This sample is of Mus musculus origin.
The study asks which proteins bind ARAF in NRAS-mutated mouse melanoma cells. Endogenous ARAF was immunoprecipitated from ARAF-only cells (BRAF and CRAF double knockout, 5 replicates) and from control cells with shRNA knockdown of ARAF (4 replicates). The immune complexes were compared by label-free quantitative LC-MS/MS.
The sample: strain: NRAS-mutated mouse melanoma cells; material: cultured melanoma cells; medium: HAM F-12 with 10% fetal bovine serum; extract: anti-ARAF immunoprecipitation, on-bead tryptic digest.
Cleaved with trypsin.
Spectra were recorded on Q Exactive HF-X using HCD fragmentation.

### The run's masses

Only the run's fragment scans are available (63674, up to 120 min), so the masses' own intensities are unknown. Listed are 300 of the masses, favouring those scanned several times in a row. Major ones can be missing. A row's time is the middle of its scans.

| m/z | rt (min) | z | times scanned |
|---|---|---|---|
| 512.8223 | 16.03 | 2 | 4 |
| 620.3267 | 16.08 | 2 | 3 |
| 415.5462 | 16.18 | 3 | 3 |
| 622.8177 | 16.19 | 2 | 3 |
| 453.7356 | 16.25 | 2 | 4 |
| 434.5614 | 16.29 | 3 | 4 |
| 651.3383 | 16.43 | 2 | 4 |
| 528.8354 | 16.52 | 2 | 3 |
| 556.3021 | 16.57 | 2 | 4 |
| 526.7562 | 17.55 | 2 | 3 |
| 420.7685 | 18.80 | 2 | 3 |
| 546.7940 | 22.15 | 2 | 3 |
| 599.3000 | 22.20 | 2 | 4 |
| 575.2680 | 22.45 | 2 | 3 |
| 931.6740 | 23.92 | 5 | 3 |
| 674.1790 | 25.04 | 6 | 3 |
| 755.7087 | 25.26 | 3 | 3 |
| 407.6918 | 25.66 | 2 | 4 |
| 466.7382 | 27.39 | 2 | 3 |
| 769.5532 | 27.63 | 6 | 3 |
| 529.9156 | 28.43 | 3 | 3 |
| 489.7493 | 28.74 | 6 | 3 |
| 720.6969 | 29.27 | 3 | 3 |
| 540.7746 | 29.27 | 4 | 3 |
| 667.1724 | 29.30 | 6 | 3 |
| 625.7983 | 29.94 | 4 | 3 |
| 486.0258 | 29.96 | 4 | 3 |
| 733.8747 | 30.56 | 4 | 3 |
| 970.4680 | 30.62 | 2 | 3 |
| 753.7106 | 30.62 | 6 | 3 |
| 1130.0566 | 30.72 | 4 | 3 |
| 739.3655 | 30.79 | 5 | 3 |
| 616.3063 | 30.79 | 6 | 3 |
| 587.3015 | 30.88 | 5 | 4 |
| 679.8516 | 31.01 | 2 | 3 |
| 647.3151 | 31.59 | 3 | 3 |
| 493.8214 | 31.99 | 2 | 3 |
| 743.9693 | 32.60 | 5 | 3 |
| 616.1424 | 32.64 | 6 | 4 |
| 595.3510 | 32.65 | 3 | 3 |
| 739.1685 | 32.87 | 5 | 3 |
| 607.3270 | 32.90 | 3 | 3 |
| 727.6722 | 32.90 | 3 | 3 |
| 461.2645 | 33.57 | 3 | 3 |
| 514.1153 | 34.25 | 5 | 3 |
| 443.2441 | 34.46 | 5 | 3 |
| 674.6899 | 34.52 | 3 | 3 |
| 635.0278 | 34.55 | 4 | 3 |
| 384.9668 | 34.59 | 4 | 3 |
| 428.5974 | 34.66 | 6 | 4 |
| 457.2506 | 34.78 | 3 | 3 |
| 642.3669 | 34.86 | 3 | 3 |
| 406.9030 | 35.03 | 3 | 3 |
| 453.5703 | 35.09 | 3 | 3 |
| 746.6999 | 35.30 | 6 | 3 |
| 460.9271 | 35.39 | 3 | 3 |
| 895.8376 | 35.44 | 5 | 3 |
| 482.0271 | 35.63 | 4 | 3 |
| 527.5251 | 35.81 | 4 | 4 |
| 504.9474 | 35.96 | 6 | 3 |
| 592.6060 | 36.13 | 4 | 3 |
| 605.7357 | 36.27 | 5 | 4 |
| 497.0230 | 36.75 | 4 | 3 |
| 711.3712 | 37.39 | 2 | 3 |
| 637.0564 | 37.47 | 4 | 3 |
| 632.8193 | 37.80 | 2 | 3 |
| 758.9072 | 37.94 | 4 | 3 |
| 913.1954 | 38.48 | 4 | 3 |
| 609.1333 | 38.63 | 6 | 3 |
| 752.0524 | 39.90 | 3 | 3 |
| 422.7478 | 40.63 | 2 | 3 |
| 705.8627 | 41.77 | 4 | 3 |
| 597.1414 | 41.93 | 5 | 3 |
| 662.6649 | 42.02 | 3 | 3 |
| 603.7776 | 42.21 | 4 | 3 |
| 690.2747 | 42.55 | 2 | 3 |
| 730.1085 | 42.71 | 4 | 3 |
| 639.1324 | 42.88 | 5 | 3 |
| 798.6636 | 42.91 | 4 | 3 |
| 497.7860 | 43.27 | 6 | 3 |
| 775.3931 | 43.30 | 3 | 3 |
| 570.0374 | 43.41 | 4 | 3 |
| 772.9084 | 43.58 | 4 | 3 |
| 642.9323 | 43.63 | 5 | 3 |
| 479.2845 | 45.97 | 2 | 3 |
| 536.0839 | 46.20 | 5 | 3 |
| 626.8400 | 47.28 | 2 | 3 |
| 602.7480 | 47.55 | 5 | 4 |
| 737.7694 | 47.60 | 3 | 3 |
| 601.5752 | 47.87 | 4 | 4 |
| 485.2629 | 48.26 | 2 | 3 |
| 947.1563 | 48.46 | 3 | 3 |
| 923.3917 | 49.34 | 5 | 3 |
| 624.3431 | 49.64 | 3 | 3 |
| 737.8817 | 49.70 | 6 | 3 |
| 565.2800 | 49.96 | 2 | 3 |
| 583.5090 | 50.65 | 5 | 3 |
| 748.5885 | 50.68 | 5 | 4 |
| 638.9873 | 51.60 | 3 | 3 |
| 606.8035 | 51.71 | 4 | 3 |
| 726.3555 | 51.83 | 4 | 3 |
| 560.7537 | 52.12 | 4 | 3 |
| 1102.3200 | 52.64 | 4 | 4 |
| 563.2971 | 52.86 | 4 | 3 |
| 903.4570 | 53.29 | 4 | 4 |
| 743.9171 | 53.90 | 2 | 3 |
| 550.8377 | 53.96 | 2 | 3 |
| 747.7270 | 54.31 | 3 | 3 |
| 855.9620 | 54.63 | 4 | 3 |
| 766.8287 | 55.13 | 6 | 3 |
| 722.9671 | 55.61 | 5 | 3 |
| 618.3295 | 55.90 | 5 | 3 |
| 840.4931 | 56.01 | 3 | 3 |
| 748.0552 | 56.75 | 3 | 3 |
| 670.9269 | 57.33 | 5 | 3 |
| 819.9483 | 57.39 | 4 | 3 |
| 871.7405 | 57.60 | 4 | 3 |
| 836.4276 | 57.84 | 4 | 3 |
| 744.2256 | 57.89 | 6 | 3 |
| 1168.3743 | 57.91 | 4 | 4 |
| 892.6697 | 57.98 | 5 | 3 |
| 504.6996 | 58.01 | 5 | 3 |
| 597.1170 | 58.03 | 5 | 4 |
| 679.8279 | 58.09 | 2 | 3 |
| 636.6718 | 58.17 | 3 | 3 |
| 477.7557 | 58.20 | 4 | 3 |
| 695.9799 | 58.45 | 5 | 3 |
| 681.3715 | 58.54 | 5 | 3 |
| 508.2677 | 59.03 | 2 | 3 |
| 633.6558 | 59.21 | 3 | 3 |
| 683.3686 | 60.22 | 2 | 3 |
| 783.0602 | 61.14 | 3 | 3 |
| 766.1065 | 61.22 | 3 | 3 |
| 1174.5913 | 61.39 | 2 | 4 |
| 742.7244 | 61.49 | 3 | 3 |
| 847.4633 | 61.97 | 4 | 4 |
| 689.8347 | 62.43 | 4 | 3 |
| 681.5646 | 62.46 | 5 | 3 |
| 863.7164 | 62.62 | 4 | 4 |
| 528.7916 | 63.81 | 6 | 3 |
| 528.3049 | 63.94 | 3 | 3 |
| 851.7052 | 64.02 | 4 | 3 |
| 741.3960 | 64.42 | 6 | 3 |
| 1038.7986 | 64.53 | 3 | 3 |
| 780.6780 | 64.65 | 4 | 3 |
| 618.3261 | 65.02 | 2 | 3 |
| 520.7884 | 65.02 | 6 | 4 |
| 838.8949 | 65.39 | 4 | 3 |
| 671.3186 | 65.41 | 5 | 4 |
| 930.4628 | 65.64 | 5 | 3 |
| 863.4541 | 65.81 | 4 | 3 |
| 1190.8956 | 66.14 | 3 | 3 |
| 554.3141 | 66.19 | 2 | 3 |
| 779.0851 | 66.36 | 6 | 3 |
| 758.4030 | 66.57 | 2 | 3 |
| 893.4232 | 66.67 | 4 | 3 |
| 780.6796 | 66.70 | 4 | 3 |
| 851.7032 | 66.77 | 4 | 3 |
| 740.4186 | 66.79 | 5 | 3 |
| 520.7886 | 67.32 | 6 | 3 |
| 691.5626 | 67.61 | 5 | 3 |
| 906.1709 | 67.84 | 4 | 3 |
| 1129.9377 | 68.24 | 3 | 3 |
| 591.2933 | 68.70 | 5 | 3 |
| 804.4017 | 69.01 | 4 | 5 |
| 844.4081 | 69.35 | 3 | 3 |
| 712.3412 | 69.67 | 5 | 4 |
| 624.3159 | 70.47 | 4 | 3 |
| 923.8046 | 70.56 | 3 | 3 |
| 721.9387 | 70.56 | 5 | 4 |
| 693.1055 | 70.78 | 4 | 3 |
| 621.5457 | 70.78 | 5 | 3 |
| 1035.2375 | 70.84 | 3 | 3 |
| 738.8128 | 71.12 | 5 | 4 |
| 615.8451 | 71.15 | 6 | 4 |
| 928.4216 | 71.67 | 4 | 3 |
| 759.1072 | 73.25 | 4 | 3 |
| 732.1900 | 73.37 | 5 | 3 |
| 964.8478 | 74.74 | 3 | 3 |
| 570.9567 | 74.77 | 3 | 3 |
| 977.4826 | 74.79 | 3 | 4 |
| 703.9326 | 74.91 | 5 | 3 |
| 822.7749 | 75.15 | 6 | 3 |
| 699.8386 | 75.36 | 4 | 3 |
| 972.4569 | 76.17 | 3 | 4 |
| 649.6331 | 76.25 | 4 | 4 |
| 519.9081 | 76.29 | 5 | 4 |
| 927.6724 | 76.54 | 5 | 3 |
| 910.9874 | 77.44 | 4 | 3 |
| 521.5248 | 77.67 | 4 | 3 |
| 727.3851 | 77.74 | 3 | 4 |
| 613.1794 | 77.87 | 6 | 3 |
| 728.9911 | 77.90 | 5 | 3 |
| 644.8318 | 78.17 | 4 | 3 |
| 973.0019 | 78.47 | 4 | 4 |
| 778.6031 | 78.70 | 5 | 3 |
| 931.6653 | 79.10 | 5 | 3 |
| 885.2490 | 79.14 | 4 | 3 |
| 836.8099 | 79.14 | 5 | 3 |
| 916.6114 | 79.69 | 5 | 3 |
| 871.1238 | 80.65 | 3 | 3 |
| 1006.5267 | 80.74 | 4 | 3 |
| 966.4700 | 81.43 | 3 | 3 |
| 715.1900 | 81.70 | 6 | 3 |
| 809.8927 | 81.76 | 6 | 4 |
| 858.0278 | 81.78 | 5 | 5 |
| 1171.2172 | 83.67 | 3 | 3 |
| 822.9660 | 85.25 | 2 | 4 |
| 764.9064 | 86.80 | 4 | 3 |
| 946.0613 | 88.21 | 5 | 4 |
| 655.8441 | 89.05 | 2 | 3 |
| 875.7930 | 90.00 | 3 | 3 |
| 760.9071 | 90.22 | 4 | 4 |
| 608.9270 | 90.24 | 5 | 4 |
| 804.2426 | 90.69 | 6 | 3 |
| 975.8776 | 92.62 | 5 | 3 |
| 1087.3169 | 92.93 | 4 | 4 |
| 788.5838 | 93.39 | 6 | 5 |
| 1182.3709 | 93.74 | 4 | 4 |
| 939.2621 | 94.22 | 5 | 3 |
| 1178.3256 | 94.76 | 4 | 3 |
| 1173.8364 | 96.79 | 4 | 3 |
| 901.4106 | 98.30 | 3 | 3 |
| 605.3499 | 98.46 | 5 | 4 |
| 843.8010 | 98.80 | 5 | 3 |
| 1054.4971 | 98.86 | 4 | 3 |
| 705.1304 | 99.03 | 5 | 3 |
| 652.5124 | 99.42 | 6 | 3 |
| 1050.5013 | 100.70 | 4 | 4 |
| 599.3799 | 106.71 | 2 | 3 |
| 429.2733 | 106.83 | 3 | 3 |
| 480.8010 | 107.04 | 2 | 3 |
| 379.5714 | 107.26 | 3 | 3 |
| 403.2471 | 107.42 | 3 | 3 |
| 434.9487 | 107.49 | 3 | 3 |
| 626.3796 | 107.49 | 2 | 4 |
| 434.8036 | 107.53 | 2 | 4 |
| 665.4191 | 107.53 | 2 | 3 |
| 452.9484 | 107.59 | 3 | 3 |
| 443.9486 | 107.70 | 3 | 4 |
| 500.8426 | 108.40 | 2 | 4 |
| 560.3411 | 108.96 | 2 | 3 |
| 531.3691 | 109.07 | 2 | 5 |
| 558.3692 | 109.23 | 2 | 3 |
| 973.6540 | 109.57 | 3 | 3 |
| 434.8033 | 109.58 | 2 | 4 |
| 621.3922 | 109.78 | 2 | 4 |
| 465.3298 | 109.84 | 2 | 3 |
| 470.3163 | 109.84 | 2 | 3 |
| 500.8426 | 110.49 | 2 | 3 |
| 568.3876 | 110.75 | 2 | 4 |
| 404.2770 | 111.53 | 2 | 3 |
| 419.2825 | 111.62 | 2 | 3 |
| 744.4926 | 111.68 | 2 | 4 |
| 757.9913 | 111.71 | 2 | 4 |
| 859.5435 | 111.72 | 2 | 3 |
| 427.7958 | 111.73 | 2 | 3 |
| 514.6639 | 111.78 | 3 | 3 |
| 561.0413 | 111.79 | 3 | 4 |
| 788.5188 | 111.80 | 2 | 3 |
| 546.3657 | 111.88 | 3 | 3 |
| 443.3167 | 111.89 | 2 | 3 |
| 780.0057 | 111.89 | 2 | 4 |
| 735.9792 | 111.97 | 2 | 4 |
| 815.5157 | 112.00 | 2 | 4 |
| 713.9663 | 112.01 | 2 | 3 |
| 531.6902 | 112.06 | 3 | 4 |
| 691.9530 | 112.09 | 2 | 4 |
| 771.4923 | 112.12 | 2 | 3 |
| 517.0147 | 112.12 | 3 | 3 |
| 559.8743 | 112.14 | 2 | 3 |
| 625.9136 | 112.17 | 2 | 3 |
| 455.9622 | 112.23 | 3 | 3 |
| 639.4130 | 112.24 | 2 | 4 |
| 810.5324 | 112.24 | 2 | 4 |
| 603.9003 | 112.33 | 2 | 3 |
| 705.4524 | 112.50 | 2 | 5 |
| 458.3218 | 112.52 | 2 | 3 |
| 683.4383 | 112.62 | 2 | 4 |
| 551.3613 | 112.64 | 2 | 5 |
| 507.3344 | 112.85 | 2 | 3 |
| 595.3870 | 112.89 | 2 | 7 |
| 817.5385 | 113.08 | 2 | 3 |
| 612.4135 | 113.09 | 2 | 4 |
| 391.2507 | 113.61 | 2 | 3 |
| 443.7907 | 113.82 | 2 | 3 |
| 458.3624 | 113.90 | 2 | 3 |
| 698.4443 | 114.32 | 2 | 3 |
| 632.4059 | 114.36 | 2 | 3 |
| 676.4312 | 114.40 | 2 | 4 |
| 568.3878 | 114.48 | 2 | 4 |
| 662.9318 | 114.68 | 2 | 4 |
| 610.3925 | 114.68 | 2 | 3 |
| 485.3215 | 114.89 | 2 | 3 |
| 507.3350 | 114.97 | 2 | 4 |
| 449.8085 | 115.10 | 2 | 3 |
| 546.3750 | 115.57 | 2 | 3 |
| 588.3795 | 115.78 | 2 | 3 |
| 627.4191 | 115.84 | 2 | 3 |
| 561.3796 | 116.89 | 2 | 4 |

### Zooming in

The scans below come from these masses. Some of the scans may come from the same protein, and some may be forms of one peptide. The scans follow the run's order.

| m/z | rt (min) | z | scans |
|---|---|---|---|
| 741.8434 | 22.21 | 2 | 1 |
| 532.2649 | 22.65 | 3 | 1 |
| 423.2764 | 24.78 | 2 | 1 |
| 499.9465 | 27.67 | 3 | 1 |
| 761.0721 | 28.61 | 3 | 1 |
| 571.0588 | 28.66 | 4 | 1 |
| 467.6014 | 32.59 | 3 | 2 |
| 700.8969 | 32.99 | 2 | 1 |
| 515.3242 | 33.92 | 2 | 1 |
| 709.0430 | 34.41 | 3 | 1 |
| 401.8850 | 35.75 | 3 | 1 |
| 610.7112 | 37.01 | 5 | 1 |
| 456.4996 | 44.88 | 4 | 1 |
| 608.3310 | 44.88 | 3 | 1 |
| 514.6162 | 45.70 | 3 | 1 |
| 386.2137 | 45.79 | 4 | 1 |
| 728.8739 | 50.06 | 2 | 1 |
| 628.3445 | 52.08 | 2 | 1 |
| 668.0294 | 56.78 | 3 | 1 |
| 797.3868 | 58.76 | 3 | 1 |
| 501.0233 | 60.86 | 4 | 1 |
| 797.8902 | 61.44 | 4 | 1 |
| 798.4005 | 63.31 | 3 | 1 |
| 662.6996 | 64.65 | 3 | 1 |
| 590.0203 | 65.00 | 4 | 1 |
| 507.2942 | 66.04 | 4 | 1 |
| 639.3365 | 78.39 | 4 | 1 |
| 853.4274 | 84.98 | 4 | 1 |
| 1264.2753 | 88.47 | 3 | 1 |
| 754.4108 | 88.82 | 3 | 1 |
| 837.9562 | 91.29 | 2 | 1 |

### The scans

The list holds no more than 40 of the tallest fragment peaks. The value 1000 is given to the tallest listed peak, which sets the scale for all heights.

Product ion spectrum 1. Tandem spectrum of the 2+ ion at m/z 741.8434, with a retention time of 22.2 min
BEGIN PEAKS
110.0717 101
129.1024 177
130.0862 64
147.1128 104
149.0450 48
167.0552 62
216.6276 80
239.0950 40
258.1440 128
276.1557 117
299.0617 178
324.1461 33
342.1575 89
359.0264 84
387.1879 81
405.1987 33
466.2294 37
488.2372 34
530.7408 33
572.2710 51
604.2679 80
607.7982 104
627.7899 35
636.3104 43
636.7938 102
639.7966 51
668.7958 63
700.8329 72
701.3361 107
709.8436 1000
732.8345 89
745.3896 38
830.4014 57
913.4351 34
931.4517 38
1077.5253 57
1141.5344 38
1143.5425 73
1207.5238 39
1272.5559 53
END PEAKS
Rank 1: FGHGRFQTM[Oxidation]EEK - 0.99
Fragment ions:
147.1128	y1
276.1557	y2
405.1987	y3
1141.5344	y9
639.7966	y10^2
342.1575	b3
830.4014	b7
931.4517	b8
466.2294	b8^2
1207.5238	b10
604.2679	b10^2
668.7958	b11^2
129.1024	y1-H2O
130.0862	y1-NH3
258.1440	y2-H2O
387.1879	y3-H2O
488.2372	y4-CH4SO
1077.5253	y9-CH4SO
607.7982	y10-CH4SO^2
324.1461	b3-H2O
913.4351	b8-H2O
530.7408	b9-H2O^2
709.8436	parent-CH4SO^2
732.8345	parent-H2O^2
110.0717	immonium H

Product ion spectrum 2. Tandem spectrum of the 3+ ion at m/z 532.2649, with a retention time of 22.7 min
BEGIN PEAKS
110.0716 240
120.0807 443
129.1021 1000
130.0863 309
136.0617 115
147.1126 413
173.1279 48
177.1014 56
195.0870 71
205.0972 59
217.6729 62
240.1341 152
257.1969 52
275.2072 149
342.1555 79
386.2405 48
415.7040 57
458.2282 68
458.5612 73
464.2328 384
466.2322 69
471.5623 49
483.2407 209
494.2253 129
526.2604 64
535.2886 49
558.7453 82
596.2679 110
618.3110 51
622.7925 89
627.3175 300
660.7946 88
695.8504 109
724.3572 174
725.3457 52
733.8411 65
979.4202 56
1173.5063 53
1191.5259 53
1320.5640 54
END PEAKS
Relative to scan 1, this peptide measures about 112.10 Da heavier. The peaks in common include scan 1's b3, b8^2 and y1. Shifted by that mass, divided by the ion's charge: scan 1's y10^2 to 695.8504 (y11^2 here).
Rank 1: FGHGRFQTMEEKK - 0.99
Fragment ions:
147.1126	y1
275.2072	y2
627.3175	y10^2
695.8504	y11^2
464.2328	y11^3
724.3572	y12^2
483.2407	y12^3
205.0972	b2
342.1555	b3
415.7040	b7^2
466.2322	b8^2
1191.5259	b10
596.2679	b10^2
1320.5640	b11
660.7946	b11^2
129.1021	y1-H2O
130.0863	y1-NH3
257.1969	y2-H2O
386.2405	y3-H2O
618.3110	y10-H2O^2
1173.5063	b10-H2O
177.1014	a2
526.2604	parent-H2O^3
195.0870	internal GH
110.0716	immonium H
120.0807	immonium F

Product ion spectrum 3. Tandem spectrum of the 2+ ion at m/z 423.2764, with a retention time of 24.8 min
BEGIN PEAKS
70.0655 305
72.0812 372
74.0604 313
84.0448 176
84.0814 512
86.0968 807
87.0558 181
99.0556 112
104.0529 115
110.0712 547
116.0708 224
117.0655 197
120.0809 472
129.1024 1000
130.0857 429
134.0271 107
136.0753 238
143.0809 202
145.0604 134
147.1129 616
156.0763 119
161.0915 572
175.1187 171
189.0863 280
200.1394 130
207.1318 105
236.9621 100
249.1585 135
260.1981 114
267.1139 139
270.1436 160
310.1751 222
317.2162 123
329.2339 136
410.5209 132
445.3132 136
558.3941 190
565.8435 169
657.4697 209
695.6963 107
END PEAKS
Rank 1: TSVIKGIK - 0.99
Fragment ions:
147.1129	y1
260.1981	y2
317.2162	y3
445.3132	y4
558.3941	y5
657.4697	y6
329.2339	y6^2
189.0863	b2
129.1024	y1-H2O
130.0857	y1-NH3
270.1436	b3-H2O
74.0604	a1
161.0915	a2
72.0812	immonium V
84.0814	immonium K-NH3
86.0968	immonium L/I

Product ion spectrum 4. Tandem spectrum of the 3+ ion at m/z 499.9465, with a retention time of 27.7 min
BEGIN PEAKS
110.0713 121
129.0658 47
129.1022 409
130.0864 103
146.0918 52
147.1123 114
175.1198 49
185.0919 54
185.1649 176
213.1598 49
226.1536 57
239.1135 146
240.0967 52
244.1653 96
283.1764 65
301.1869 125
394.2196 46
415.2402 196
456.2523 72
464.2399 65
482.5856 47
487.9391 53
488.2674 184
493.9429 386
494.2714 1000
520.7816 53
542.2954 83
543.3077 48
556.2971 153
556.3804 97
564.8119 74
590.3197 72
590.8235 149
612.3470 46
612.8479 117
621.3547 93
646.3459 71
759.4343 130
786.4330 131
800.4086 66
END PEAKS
Rank 1: QQIALDRAERAAR - 0.90
Fragment ions:
175.1198	y1
415.2402	y7^2
564.8119	y10^2
621.3547	y11^2
464.2399	y8-NH3^2
520.7816	y9-NH3^2
556.2971	y10-NH3^2
612.3470	y11-H2O^2
612.8479	y11-NH3^2
239.1135	b2-H2O
240.0967	b2-NH3
493.9429	parent-H2O^3
494.2714	parent-NH3^3

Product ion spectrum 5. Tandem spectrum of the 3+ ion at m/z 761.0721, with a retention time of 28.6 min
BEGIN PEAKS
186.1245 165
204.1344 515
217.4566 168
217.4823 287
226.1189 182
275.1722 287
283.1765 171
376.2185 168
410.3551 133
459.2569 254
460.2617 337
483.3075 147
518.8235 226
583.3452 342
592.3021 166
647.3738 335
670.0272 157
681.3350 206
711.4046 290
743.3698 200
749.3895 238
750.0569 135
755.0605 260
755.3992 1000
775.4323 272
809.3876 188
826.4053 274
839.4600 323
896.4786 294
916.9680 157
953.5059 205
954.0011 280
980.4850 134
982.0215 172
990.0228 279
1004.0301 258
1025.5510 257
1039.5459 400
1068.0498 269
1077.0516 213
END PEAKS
Rank 1: RVRLQQALAEQQQQNNTAGK - 0.99
Fragment ions:
204.1344	y2
275.1722	y3
376.2185	y4
483.3075	b8^2
518.8235	b9^2
583.3452	b10^2
647.3738	b11^2
711.4046	b12^2
775.4323	b13^2
839.4600	b14^2
896.4786	b15^2
953.5059	b16^2
1004.0301	b17^2
1039.5459	b18^2
1068.0498	b19^2
186.1245	y2-H2O
755.3992	parent-NH3^3
954.0011	b16^2 M+1

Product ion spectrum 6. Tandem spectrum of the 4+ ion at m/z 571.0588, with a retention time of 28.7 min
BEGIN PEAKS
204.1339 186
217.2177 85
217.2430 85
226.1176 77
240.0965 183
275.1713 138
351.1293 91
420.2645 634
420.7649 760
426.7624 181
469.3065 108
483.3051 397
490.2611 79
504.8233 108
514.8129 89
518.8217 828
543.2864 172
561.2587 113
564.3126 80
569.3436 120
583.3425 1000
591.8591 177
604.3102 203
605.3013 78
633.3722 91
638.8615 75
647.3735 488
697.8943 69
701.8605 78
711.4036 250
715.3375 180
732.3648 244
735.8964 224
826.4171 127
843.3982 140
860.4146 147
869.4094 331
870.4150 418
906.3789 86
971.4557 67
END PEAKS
The same neutral mass as scan 5, at another charge and at about the same time. The peaks in common include that scan's b8^2, b9^2, b10^2, b11^2, b12^2, y2 and y3.
Rank 1: RVRLQQALAEQQQQNNTAGK - 0.99
Fragment ions:
204.1339	y2
275.1713	y3
490.2611	y5
604.3102	y6
732.3648	y7
860.4146	y8
426.7624	b7^2
483.3051	b8^2
518.8217	b9^2
583.3425	b10^2
647.3735	b11^2
711.4036	b12^2
715.3375	y7-NH3
843.3982	y8-NH3
971.4557	y9-NH3
870.4150	y16-NH3^2
638.8615	b11-NH3^2

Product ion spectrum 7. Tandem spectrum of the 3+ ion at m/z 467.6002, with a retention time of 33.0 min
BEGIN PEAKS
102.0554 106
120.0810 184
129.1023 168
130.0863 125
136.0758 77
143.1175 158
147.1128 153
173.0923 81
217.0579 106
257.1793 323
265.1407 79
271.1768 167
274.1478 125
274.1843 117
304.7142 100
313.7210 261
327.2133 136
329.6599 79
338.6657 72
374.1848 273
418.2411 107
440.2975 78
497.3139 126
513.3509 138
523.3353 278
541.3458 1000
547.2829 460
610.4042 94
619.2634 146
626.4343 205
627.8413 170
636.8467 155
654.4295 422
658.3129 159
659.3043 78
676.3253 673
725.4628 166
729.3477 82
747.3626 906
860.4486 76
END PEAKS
Rank 1: GIRLTIAEERDK - 0.99
Fragment ions:
147.1128	y1
418.2411	y3
547.2829	y4
274.1478	y4^2
676.3253	y5
338.6657	y5^2
747.3626	y6
374.1848	y6^2
860.4486	y7
327.2133	b3
440.2975	b4
541.3458	b5
271.1768	b5^2
654.4295	b6
725.4628	b7
627.8413	b11^2
129.1023	y1-H2O
130.0863	y1-NH3
265.1407	y4-H2O^2
658.3129	y5-H2O
659.3043	y5-NH3
329.6599	y5-H2O^2
729.3477	y6-H2O
523.3353	b5-H2O
143.1175	a2
513.3509	a5
626.4343	a6
102.0554	immonium E

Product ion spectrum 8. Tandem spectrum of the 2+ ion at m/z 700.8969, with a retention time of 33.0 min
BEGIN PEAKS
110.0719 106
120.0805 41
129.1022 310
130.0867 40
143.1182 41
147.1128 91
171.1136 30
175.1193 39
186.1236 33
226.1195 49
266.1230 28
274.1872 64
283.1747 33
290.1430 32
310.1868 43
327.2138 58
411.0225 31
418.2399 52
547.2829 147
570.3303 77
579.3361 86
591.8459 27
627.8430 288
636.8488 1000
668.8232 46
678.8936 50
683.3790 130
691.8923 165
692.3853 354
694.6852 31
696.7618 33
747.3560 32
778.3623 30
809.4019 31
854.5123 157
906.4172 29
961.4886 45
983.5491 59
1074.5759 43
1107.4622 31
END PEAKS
The same neutral mass as scan 7, at another charge and at about the same time. The peaks in common include scan 7's b3, b11^2, y1, y3, y4 and y6.
Rank 1: GIRLTIAEERDK - 0.99
Fragment ions:
147.1128	y1
418.2399	y3
547.2829	y4
747.3560	y6
961.4886	y8
1074.5759	y9
171.1136	b2
327.2138	b3
854.5123	b8
983.5491	b9
570.3303	b10^2
627.8430	b11^2
129.1022	y1-H2O
130.0867	y1-NH3
310.1868	b3-NH3
143.1182	a2
691.8923	parent-H2O^2
692.3853	parent-NH3^2

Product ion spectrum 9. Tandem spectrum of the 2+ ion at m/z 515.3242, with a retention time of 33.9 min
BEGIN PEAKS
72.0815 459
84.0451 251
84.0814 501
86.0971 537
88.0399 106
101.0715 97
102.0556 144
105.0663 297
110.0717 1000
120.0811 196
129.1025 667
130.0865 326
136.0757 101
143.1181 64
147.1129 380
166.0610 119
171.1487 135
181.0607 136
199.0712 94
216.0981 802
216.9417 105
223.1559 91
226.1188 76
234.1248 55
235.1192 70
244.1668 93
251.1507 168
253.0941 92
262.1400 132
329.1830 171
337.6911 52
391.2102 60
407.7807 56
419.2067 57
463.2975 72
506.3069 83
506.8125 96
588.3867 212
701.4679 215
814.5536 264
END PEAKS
Rank 1: SQLIARLTK - 0.99
Fragment ions:
147.1129	y1
588.3867	y5
701.4679	y6
814.5536	y7
407.7807	y7^2
216.0981	b2
329.1830	b3
129.1025	y1-H2O
130.0865	y1-NH3
463.2975	y8-NH3^2
199.0712	b2-NH3
506.8125	parent-NH3^2
84.0451	immonium Q-NH3
84.0814	immonium K-NH3
86.0971	immonium L/I
101.0715	immonium Q

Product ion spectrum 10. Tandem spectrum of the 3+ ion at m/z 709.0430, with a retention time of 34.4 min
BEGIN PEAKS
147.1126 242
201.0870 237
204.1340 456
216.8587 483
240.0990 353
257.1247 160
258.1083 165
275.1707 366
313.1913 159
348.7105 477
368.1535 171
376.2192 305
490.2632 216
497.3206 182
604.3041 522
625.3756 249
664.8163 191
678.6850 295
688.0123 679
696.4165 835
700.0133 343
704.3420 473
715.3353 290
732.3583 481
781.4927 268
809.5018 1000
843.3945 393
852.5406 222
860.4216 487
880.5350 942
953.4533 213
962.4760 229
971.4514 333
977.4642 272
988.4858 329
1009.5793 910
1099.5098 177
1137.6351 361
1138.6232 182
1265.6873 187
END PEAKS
Against scan 5, the neutral mass is about 156.09 Da lighter. The peaks in common include that scan's y2, y3 and y4.
Rank 1: VRLQQALAEQQQQNNTAGK - 0.99
Fragment ions:
147.1126	y1
204.1340	y2
275.1707	y3
376.2192	y4
490.2632	y5
604.3041	y6
732.3583	y7
860.4216	y8
988.4858	y9
497.3206	b4
625.3756	b5
313.1913	b5^2
696.4165	b6
348.7105	b6^2
809.5018	b7
880.5350	b8
1009.5793	b9
1137.6351	b10
1265.6873	b11
715.3353	y7-NH3
843.3945	y8-NH3
971.4514	y9-NH3
1099.5098	y10-NH3
852.5406	a8
201.0870	internal AE
240.0990	internal EQ-H2O
257.1247	internal QQ
258.1083	internal EQ

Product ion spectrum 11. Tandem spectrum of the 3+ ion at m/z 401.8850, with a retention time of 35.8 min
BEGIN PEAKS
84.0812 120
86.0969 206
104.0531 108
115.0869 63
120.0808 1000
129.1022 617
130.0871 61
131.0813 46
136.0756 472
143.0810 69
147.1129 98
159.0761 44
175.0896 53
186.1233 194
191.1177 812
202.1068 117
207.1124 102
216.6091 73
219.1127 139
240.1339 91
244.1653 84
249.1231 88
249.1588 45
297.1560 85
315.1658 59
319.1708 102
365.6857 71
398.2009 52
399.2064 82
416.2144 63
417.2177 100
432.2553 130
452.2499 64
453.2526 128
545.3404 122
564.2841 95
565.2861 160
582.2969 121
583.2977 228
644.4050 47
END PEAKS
Rank 1: MAAADIEKINK - 0.60
Fragment ions:
147.1129	y1
131.0813	y2^2
129.1022	y1-H2O
130.0871	y1-NH3
175.0896	a2
84.0812	immonium K-NH3
86.0969	immonium L/I
104.0531	immonium M

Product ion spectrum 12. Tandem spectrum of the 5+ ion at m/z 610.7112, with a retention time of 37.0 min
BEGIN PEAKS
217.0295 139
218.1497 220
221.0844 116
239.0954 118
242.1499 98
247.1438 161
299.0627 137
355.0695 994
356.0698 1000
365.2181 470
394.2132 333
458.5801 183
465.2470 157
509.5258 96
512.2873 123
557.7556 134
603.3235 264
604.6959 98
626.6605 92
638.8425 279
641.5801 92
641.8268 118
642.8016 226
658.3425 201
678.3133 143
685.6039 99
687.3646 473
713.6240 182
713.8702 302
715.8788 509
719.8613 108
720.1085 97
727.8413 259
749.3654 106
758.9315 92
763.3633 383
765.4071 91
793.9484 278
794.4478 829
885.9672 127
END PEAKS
Rank 1: no reliable match

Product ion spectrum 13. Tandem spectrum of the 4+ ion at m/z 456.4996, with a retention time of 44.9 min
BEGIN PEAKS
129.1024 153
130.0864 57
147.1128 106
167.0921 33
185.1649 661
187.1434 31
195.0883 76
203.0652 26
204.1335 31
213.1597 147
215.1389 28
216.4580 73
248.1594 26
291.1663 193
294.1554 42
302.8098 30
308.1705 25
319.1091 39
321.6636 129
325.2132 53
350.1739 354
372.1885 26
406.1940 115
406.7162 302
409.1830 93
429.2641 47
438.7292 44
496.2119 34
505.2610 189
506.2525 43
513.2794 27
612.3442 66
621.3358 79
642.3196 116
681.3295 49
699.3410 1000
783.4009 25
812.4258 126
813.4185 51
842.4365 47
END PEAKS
Rank 1: GDRVLAVNGVSLEGATHK - 0.90
Fragment ions:
147.1128	y1
513.2794	y5
642.3196	y6
321.6636	y6^2
842.4365	y8
612.3442	b6
129.1024	y1-H2O
130.0864	y1-NH3

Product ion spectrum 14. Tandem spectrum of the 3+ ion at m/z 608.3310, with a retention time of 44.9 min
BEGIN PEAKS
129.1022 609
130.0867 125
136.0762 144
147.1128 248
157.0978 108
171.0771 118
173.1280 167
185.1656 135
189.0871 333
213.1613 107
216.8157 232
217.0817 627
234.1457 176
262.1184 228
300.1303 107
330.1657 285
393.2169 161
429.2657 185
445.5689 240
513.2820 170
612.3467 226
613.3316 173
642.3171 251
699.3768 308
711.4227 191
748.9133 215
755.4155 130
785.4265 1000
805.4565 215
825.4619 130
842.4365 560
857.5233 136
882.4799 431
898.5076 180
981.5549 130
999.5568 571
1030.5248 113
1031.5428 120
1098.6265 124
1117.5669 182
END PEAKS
The same neutral mass as scan 13, in a different charge state and at about the same time. Recurring here: that scan's b6, y1, y5, y6 and y8.
Rank 1: GDRVLAVNGVSLEGATHK - 0.99
Fragment ions:
147.1128	y1
513.2820	y5
642.3171	y6
755.4155	y7
842.4365	y8
612.3467	b6
711.4227	b7
825.4619	b8
882.4799	b9
981.5549	b10
129.1022	y1-H2O
130.0867	y1-NH3
330.1657	internal SLE

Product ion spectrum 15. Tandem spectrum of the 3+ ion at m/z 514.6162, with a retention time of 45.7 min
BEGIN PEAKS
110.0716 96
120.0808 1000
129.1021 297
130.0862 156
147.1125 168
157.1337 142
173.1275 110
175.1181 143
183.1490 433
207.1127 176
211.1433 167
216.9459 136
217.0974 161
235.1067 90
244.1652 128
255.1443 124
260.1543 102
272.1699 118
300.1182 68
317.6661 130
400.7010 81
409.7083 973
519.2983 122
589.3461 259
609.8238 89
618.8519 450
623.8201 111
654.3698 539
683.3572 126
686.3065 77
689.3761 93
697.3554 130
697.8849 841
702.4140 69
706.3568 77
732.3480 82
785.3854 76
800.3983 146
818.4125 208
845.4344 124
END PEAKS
Rank 1: FSAPRHGSLGFLPR - 0.90
Fragment ions:
175.1181	y1
272.1699	y2
589.3461	y5
618.8519	y11^2
654.3698	y12^2
697.8849	y13^2
235.1067	b2
255.1443	y2-NH3
689.3761	y13-NH3^2
217.0974	b2-H2O
207.1127	a2
183.1490	internal LP-CO
211.1433	internal LP
110.0716	immonium H
120.0808	immonium F

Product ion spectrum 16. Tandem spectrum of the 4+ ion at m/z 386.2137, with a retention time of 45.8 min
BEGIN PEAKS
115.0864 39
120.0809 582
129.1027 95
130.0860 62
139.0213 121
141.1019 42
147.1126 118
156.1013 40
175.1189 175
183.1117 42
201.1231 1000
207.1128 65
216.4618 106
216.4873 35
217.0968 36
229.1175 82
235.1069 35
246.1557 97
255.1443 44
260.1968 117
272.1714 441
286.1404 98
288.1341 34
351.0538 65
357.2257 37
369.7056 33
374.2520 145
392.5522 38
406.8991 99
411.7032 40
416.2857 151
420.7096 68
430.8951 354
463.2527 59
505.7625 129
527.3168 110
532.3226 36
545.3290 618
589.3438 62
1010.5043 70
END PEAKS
Same neutral mass as scan 15, in a different charge state and at about the same time. Shared peaks include scan 15's b2, y1, y2 and y5.
Rank 1: FSAPRHGSLGFLPR - 0.90
Fragment ions:
175.1189	y1
272.1714	y2
532.3226	y4
589.3438	y5
235.1069	b2
420.7096	b8^2
1010.5043	b10
505.7625	b10^2
255.1443	y2-NH3
217.0968	b2-H2O
288.1341	b3-H2O
411.7032	b8-H2O^2
207.1128	a2
120.0809	immonium F

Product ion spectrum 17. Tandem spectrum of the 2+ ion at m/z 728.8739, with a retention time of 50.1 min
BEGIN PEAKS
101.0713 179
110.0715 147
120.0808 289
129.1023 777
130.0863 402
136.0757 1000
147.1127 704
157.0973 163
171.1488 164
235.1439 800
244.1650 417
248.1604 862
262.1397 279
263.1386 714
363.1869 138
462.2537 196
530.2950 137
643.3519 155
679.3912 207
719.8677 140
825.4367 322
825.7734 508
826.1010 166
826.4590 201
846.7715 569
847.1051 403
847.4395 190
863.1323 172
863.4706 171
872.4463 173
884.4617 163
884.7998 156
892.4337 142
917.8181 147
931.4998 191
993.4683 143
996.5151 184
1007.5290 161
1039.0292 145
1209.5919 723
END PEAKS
Rank 1: TGENFRLIYDTK - 0.90
Fragment ions:
147.1127	y1
248.1604	y2
363.1869	y3
931.4998	b8
1209.5919	b10
129.1023	y1-H2O
130.0863	y1-NH3
719.8677	parent-H2O^2
120.0808	immonium F
136.0757	immonium Y

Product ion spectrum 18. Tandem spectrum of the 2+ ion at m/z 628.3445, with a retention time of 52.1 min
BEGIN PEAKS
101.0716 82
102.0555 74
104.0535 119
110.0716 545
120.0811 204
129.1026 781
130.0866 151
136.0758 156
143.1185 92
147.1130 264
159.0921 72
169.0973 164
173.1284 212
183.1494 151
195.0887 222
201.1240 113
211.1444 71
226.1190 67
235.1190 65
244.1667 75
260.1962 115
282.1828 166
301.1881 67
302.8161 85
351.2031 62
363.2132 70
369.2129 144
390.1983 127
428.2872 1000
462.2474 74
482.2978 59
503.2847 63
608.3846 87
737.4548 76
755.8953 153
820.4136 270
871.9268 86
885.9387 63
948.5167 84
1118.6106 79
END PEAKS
Rank 1: HGLGFQIIGGEK - 0.99
Fragment ions:
147.1130	y1
390.1983	y4
503.2847	y5
948.5167	y9
1118.6106	y11
195.0887	b2
129.1026	y1-H2O
130.0866	y1-NH3
101.0716	immonium Q
102.0555	immonium E
110.0716	immonium H
120.0811	immonium F

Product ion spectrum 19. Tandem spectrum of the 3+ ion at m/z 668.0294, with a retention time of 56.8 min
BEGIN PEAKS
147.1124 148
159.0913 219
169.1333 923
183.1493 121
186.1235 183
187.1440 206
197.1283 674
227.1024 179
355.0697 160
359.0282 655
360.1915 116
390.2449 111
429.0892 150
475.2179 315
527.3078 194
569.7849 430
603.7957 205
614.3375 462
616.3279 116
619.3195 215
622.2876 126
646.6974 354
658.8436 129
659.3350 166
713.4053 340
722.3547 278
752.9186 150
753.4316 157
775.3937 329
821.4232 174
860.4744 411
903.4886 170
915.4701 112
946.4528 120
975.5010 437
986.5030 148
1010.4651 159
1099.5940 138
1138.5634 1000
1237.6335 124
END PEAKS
Rank 1: VRM[Oxidation]NVLADALKSINNAEK - 0.90
Fragment ions:
147.1124	y1
775.3937	y7
903.4886	y8
616.3279	b5
915.4701	b8
986.5030	b9
1099.5940	b10
646.6974	parent-CH4SO^3

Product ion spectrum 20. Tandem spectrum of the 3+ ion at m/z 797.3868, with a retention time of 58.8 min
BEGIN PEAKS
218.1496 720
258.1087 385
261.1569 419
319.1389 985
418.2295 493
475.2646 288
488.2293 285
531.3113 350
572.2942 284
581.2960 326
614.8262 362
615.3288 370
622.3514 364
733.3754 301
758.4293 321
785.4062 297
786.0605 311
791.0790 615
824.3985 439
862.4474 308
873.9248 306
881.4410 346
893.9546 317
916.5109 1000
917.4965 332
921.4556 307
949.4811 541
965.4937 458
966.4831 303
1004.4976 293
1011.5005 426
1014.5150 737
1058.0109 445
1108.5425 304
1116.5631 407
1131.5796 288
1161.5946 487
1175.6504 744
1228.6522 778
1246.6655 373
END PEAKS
Rank 1: SSTSDALDTHEAPLSQQTFLNK - 0.90
Fragment ions:
261.1569	y2
622.3514	y5
965.4937	y8
1175.6504	y10
1246.6655	y11
921.4556	y16^2
1014.5150	y18^2
1058.0109	y19^2
1108.5425	y20^2
733.3754	y6-NH3
1228.6522	y11-H2O
614.8262	y11-H2O^2
615.3288	y11-NH3^2
258.1087	b3-H2O

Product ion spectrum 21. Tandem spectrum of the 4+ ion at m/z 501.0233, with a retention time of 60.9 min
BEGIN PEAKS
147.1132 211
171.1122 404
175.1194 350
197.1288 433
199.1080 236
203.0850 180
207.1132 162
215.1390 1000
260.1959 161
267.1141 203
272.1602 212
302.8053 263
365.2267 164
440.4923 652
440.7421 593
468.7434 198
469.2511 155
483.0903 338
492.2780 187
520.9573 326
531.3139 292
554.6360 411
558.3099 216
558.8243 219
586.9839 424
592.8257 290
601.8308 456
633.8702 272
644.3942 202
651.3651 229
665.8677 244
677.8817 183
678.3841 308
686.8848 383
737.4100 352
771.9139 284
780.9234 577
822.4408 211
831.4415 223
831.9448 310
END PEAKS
Rank 1: ELPTSTAVSSALDRIRER - 0.99
Fragment ions:
175.1194	y1
365.2267	y5^2
558.3099	y9^2
601.8308	y10^2
651.3651	y11^2
686.8848	y12^2
737.4100	y13^2
780.9234	y14^2
520.9573	y14^3
831.4415	y15^2
554.6360	y15^3
586.9839	y16^3
440.4923	y16^4
592.8257	y10-H2O^2
677.8817	y12-H2O^2
771.9139	y14-H2O^2
822.4408	y15-H2O^2
215.1390	a2
171.1122	internal AV
199.1080	internal PT
272.1602	internal TAV
440.7421	y16^4 M+1
831.9448	y15^2 M+1

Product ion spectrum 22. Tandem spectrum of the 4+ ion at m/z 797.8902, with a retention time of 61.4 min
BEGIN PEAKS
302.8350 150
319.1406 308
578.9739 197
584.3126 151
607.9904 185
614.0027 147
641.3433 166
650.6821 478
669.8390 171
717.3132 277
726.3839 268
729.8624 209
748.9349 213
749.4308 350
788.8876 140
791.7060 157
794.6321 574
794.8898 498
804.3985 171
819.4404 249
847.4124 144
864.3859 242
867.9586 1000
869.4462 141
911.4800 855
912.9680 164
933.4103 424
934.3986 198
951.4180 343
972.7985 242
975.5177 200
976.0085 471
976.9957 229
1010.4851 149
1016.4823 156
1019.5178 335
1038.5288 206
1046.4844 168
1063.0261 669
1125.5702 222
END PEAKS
Rank 1: TYHSDIFSISSESPSVISSESDFRQVRK - 0.90
Fragment ions:
669.8390	y11^2
726.3839	y12^2
819.4404	y14^2
867.9586	y15^2
578.9739	y15^3
911.4800	y16^2
607.9904	y16^3
976.0085	y17^2
1019.5178	y18^2
1063.0261	y19^2
717.3132	b6
864.3859	b7
951.4180	b8
933.4103	b8-H2O
1046.4844	b9-H2O

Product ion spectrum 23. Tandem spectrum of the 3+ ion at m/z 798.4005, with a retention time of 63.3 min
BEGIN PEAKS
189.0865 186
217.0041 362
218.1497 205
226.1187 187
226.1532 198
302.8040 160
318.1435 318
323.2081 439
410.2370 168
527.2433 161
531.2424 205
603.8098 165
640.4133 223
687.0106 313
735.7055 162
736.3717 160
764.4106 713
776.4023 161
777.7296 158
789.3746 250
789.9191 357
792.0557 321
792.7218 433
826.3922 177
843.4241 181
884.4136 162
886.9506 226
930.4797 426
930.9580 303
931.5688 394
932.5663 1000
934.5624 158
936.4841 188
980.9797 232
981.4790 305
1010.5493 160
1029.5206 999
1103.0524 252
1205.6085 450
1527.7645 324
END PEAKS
Rank 1: TSFPTSSASPPKPGDTFEVELAK - 0.90
Fragment ions:
218.1497	y2
1205.6085	y11
764.4106	y14^2
843.4241	y16^2
886.9506	y17^2
930.4797	y18^2
980.9797	y19^2
1029.5206	y20^2
1103.0524	y21^2
735.7055	y21^3
189.0865	b2
318.1435	b3-H2O
792.7218	parent-NH3^3
323.2081	internal PPK
410.2370	internal SPPK
531.2424	internal PTSSAS
981.4790	y19^2 M+1

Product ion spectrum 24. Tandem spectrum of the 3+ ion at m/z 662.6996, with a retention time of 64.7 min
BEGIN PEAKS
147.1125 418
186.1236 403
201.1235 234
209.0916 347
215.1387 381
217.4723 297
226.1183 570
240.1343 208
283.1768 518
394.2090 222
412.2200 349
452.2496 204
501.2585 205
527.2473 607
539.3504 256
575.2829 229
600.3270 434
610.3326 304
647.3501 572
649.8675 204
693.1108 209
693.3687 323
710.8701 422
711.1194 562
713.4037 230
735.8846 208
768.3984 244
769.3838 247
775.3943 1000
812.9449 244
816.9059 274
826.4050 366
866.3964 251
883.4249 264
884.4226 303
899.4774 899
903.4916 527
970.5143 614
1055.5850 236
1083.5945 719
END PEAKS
Relative to scan 19, the neutral mass is about 15.99 Da lighter. The peaks in common include scan 19's y1, y7 and y8. Moved by the same mass: that scan's b5 to 600.3270, b8 to 899.4774, b9 to 970.5143, b10 to 1083.5945.
Rank 1: VRMNVLADALKSINNAEK - 0.99
Fragment ions:
147.1125	y1
575.2829	y5
775.3943	y7
903.4916	y8
452.2496	y8^2
501.2585	b4
600.3270	b5
713.4037	b6
899.4774	b8
970.5143	b9
1083.5945	b10
649.8675	b12^2

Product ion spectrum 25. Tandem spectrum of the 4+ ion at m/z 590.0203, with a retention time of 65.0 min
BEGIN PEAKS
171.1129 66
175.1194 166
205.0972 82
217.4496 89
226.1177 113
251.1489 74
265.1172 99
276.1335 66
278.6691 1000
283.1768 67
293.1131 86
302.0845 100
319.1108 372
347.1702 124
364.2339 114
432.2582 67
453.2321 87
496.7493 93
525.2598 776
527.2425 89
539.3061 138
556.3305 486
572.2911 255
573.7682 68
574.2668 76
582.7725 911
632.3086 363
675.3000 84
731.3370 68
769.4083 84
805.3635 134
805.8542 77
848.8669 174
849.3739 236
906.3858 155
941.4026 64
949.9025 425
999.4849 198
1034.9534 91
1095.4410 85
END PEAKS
Rank 1: unassigned

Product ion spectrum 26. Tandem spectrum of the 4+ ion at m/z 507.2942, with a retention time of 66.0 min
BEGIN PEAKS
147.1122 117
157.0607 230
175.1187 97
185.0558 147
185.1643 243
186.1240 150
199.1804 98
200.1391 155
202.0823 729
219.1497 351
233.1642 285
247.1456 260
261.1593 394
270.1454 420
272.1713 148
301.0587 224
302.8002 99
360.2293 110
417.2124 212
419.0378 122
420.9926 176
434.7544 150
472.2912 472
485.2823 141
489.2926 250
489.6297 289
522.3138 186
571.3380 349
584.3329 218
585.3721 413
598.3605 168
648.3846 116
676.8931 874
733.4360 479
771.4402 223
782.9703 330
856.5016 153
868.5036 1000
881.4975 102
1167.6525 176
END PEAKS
Rank 1: SNIFVIGKGNKPWISLPR - 0.99
Fragment ions:
175.1187	y1
272.1713	y2
472.2912	y4
585.3721	y5
868.5036	y7
434.7544	y7^2
1167.6525	y10
584.3329	y10^2
648.3846	y11^2
676.8931	y12^2
733.4360	y13^2
489.2926	y13^3
782.9703	y14^2
522.3138	y14^3
856.5016	y15^2
571.3380	y15^3
202.0823	b2
185.0558	b2-NH3
186.1240	internal GK
219.1497	internal FV-CO
233.1642	internal IF-CO
247.1456	internal FV
261.1593	internal IF
360.2293	internal IFV
489.6297	y13^3 M+1

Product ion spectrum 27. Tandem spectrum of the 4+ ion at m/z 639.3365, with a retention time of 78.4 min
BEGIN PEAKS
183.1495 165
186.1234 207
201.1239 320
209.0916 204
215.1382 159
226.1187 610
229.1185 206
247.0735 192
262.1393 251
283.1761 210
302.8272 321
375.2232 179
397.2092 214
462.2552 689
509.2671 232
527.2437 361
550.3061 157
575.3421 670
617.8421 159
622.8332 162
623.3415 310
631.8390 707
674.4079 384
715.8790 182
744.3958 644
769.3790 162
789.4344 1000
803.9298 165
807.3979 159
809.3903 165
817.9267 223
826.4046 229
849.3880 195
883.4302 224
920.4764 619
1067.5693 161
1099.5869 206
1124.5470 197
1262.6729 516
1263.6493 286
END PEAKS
Rank 1: IDGKVRTDITYPAGFMDVISIDK - 0.99
Fragment ions:
262.1393	y2
375.2232	y3
462.2552	y4
575.3421	y5
674.4079	y6
789.4344	y7
920.4764	y8
229.1185	b2
550.3061	b10^2
1262.6729	b11
631.8390	b11^2
715.8790	b13^2
744.3958	b14^2
817.9267	b15^2
397.2092	b4-NH3
622.8332	b11-H2O^2
201.1239	a2
186.1234	internal GK
215.1382	internal IT
226.1187	internal PAG
247.0735	internal MD

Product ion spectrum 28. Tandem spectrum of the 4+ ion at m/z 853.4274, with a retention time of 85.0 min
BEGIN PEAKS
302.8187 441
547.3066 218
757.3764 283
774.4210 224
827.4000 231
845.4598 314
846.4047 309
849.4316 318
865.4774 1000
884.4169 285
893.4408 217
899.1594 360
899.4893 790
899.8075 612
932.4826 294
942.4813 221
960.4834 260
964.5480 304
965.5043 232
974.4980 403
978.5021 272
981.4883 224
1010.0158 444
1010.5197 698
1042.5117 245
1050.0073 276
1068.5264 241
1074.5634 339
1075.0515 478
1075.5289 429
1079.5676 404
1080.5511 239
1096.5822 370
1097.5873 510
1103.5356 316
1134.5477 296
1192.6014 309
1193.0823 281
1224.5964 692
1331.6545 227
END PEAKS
Rank 1: unknown

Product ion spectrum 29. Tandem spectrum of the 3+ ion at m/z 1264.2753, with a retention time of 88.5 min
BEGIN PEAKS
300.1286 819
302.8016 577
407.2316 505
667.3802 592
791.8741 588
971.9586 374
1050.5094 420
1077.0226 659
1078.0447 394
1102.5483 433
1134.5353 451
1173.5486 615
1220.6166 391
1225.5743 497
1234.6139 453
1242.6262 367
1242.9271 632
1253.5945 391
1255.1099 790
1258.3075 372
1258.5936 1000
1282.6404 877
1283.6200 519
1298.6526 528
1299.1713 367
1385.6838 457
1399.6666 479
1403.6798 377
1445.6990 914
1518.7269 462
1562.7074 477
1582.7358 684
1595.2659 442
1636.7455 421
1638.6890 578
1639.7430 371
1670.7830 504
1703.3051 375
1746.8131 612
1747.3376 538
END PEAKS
Rank 1: NNASTDYDLSDKSINPLGGFVHYGEVTNDFIM[Oxidation]LK - 0.90
Fragment ions:
407.2316	y3
667.3802	y5
1282.6404	y11
1445.6990	y12
1582.7358	y13
791.8741	y13^2
971.9586	y17^2
1077.0226	y19^2
300.1286	b3
1173.5486	b22^2
1255.1099	b23^2
1283.6200	b24^2
1562.7074	b29^2
1242.9271	parent-CH4SO^3
1258.5936	parent-NH3^3

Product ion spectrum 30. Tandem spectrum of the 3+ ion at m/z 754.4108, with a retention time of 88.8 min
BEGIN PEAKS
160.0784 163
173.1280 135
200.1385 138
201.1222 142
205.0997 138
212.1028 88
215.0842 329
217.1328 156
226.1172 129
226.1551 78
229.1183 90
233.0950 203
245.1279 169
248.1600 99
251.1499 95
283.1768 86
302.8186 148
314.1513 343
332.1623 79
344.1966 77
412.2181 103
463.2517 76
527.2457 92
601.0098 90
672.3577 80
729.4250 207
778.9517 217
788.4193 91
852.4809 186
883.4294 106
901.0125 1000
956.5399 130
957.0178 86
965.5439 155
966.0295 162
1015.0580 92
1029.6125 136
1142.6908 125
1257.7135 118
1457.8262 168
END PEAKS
Rank 1: MTVEPFVSLDLPRSILSQTK - 0.99
Fragment ions:
248.1600	y2
463.2517	y4
1029.6125	y9
1142.6908	y10
1257.7135	y11
1457.8262	y13
729.4250	y13^2
778.9517	y14^2
852.4809	y15^2
901.0125	y16^2
965.5439	y17^2
1015.0580	y18^2
233.0950	b2
332.1623	b3
956.5399	y17-H2O^2
957.0178	y17-NH3^2
215.0842	b2-H2O
314.1513	b3-H2O
205.0997	a2
173.1280	internal TV-CO
201.1222	internal TV
217.1328	internal PF-CO
229.1183	internal VE
245.1279	internal PF
344.1966	internal PFV

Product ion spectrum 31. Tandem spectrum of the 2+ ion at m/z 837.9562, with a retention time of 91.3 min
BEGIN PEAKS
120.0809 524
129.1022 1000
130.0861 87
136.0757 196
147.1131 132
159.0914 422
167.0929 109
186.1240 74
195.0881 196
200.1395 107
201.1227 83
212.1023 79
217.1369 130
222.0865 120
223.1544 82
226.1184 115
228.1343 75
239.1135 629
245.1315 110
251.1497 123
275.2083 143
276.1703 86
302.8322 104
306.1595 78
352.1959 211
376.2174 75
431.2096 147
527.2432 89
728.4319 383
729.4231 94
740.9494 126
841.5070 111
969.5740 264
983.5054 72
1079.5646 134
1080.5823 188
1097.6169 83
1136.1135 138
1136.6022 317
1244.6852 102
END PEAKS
Rank 1: MLWFQGAIPAAIASAK - 0.99
Fragment ions:
147.1131	y1
376.2174	y4
728.4319	y8
841.5070	y9
969.5740	y11
1097.6169	y12
1244.6852	y13
245.1315	b2
431.2096	b3
129.1022	y1-H2O
130.0861	y1-NH3
200.1395	y2-H2O
201.1227	y2-NH3
217.1369	a2
120.0809	immonium F
159.0914	immonium W

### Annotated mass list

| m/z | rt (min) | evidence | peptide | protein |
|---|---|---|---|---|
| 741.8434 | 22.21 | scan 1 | FGHGRFQTM[Oxidation]EEK | Rpl3 |
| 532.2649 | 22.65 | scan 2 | FGHGRFQTMEEKK | Rpl3 |
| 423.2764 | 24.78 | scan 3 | TSVIKGIK | Mcts2 (or a close relative) |
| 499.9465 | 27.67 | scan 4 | QQIALDRAERAAR | Ubxn4 |
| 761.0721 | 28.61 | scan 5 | RVRLQQALAEQQQQNNTAGK | Med31 |
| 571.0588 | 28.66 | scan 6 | RVRLQQALAEQQQQNNTAGK | Med31 |
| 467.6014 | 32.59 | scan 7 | GIRLTIAEERDK | Rps4x |
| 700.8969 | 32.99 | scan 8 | GIRLTIAEERDK | Rps4x |
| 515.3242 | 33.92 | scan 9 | SQLIARLTK | Ccar1 |
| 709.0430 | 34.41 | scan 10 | VRLQQALAEQQQQNNTAGK | Med31 |
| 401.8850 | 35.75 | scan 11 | MAAADIEKINK (uncertain) | Mcts2, if the peptide is right |
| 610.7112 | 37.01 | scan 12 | unknown | - |
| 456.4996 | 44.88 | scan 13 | GDRVLAVNGVSLEGATHK | Ptpn13 |
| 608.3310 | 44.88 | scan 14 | GDRVLAVNGVSLEGATHK | Ptpn13 |
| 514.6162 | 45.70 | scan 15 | FSAPRHGSLGFLPR | Rpl3 |
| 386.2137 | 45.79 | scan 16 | FSAPRHGSLGFLPR | Rpl3 |
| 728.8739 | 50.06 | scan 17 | TGENFRLIYDTK | Rps4x |
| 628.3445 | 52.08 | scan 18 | HGLGFQIIGGEK | Ptpn13 |
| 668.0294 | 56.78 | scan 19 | VRM[Oxidation]NVLADALKSINNAEK | Rps15a |
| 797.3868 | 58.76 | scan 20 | SSTSDALDTHEAPLSQQTFLNK | a variant or close relative of Ptpn13 |
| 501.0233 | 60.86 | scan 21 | ELPTSTAVSSALDRIRER | Ptpn13 |
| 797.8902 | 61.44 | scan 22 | TYHSDIFSISSESPSVISSESDFRQVRK | Ptpn13 |
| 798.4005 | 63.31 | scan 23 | TSFPTSSASPPKPGDTFEVELAK | Ptpn13 |
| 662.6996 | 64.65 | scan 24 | VRMNVLADALKSINNAEK | Rps15a |
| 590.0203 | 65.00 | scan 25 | unknown | - |
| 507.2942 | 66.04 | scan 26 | SNIFVIGKGNKPWISLPR | Rps4x |
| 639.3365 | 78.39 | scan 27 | IDGKVRTDITYPAGFMDVISIDK | Rps4x |
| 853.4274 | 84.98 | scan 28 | unknown | - |
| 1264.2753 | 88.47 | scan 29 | NNASTDYDLSDKSINPLGGFVHYGEVTNDFIM[Oxidation]LK | Rpl3 |
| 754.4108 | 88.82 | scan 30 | MTVEPFVSLDLPRSILSQTK | Ptpn13 |
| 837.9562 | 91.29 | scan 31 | MLWFQGAIPAAIASAK | Ubxn4 |

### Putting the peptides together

- Scans 1, 2, 15, 16 and 29: 4 peptides of Large ribosomal subunit protein uL3 (Rpl3, P27659). These scans cover residues 6-19, 301-334 and 374-386 of its 403 residues.
- Scans 4 and 31: 2 peptides of UBX domain-containing protein 4 (Ubxn4, Q8VCH8). These scans cover residues 1-16 and 269-281 of its 506 residues.
- Scans 5, 6 and 10: 2 peptides of Mediator of RNA polymerase II transcription subunit 31 (Med31, Q9CXU1). These scans cover residues 112-131 of its 131 residues.
- Scans 7, 8, 17, 26 and 27: 4 peptides of Small ribosomal subunit protein eS4 (Rps4x, P62702). These scans cover residues 72-106, 223-240 and 243-254 of its 263 residues.
- Scans 13, 14, 18, 20, 21, 22, 23 and 30: 7 peptides of Tyrosine-protein phosphatase non-receptor type 13 (Ptpn13, Q64512) or of its close relatives.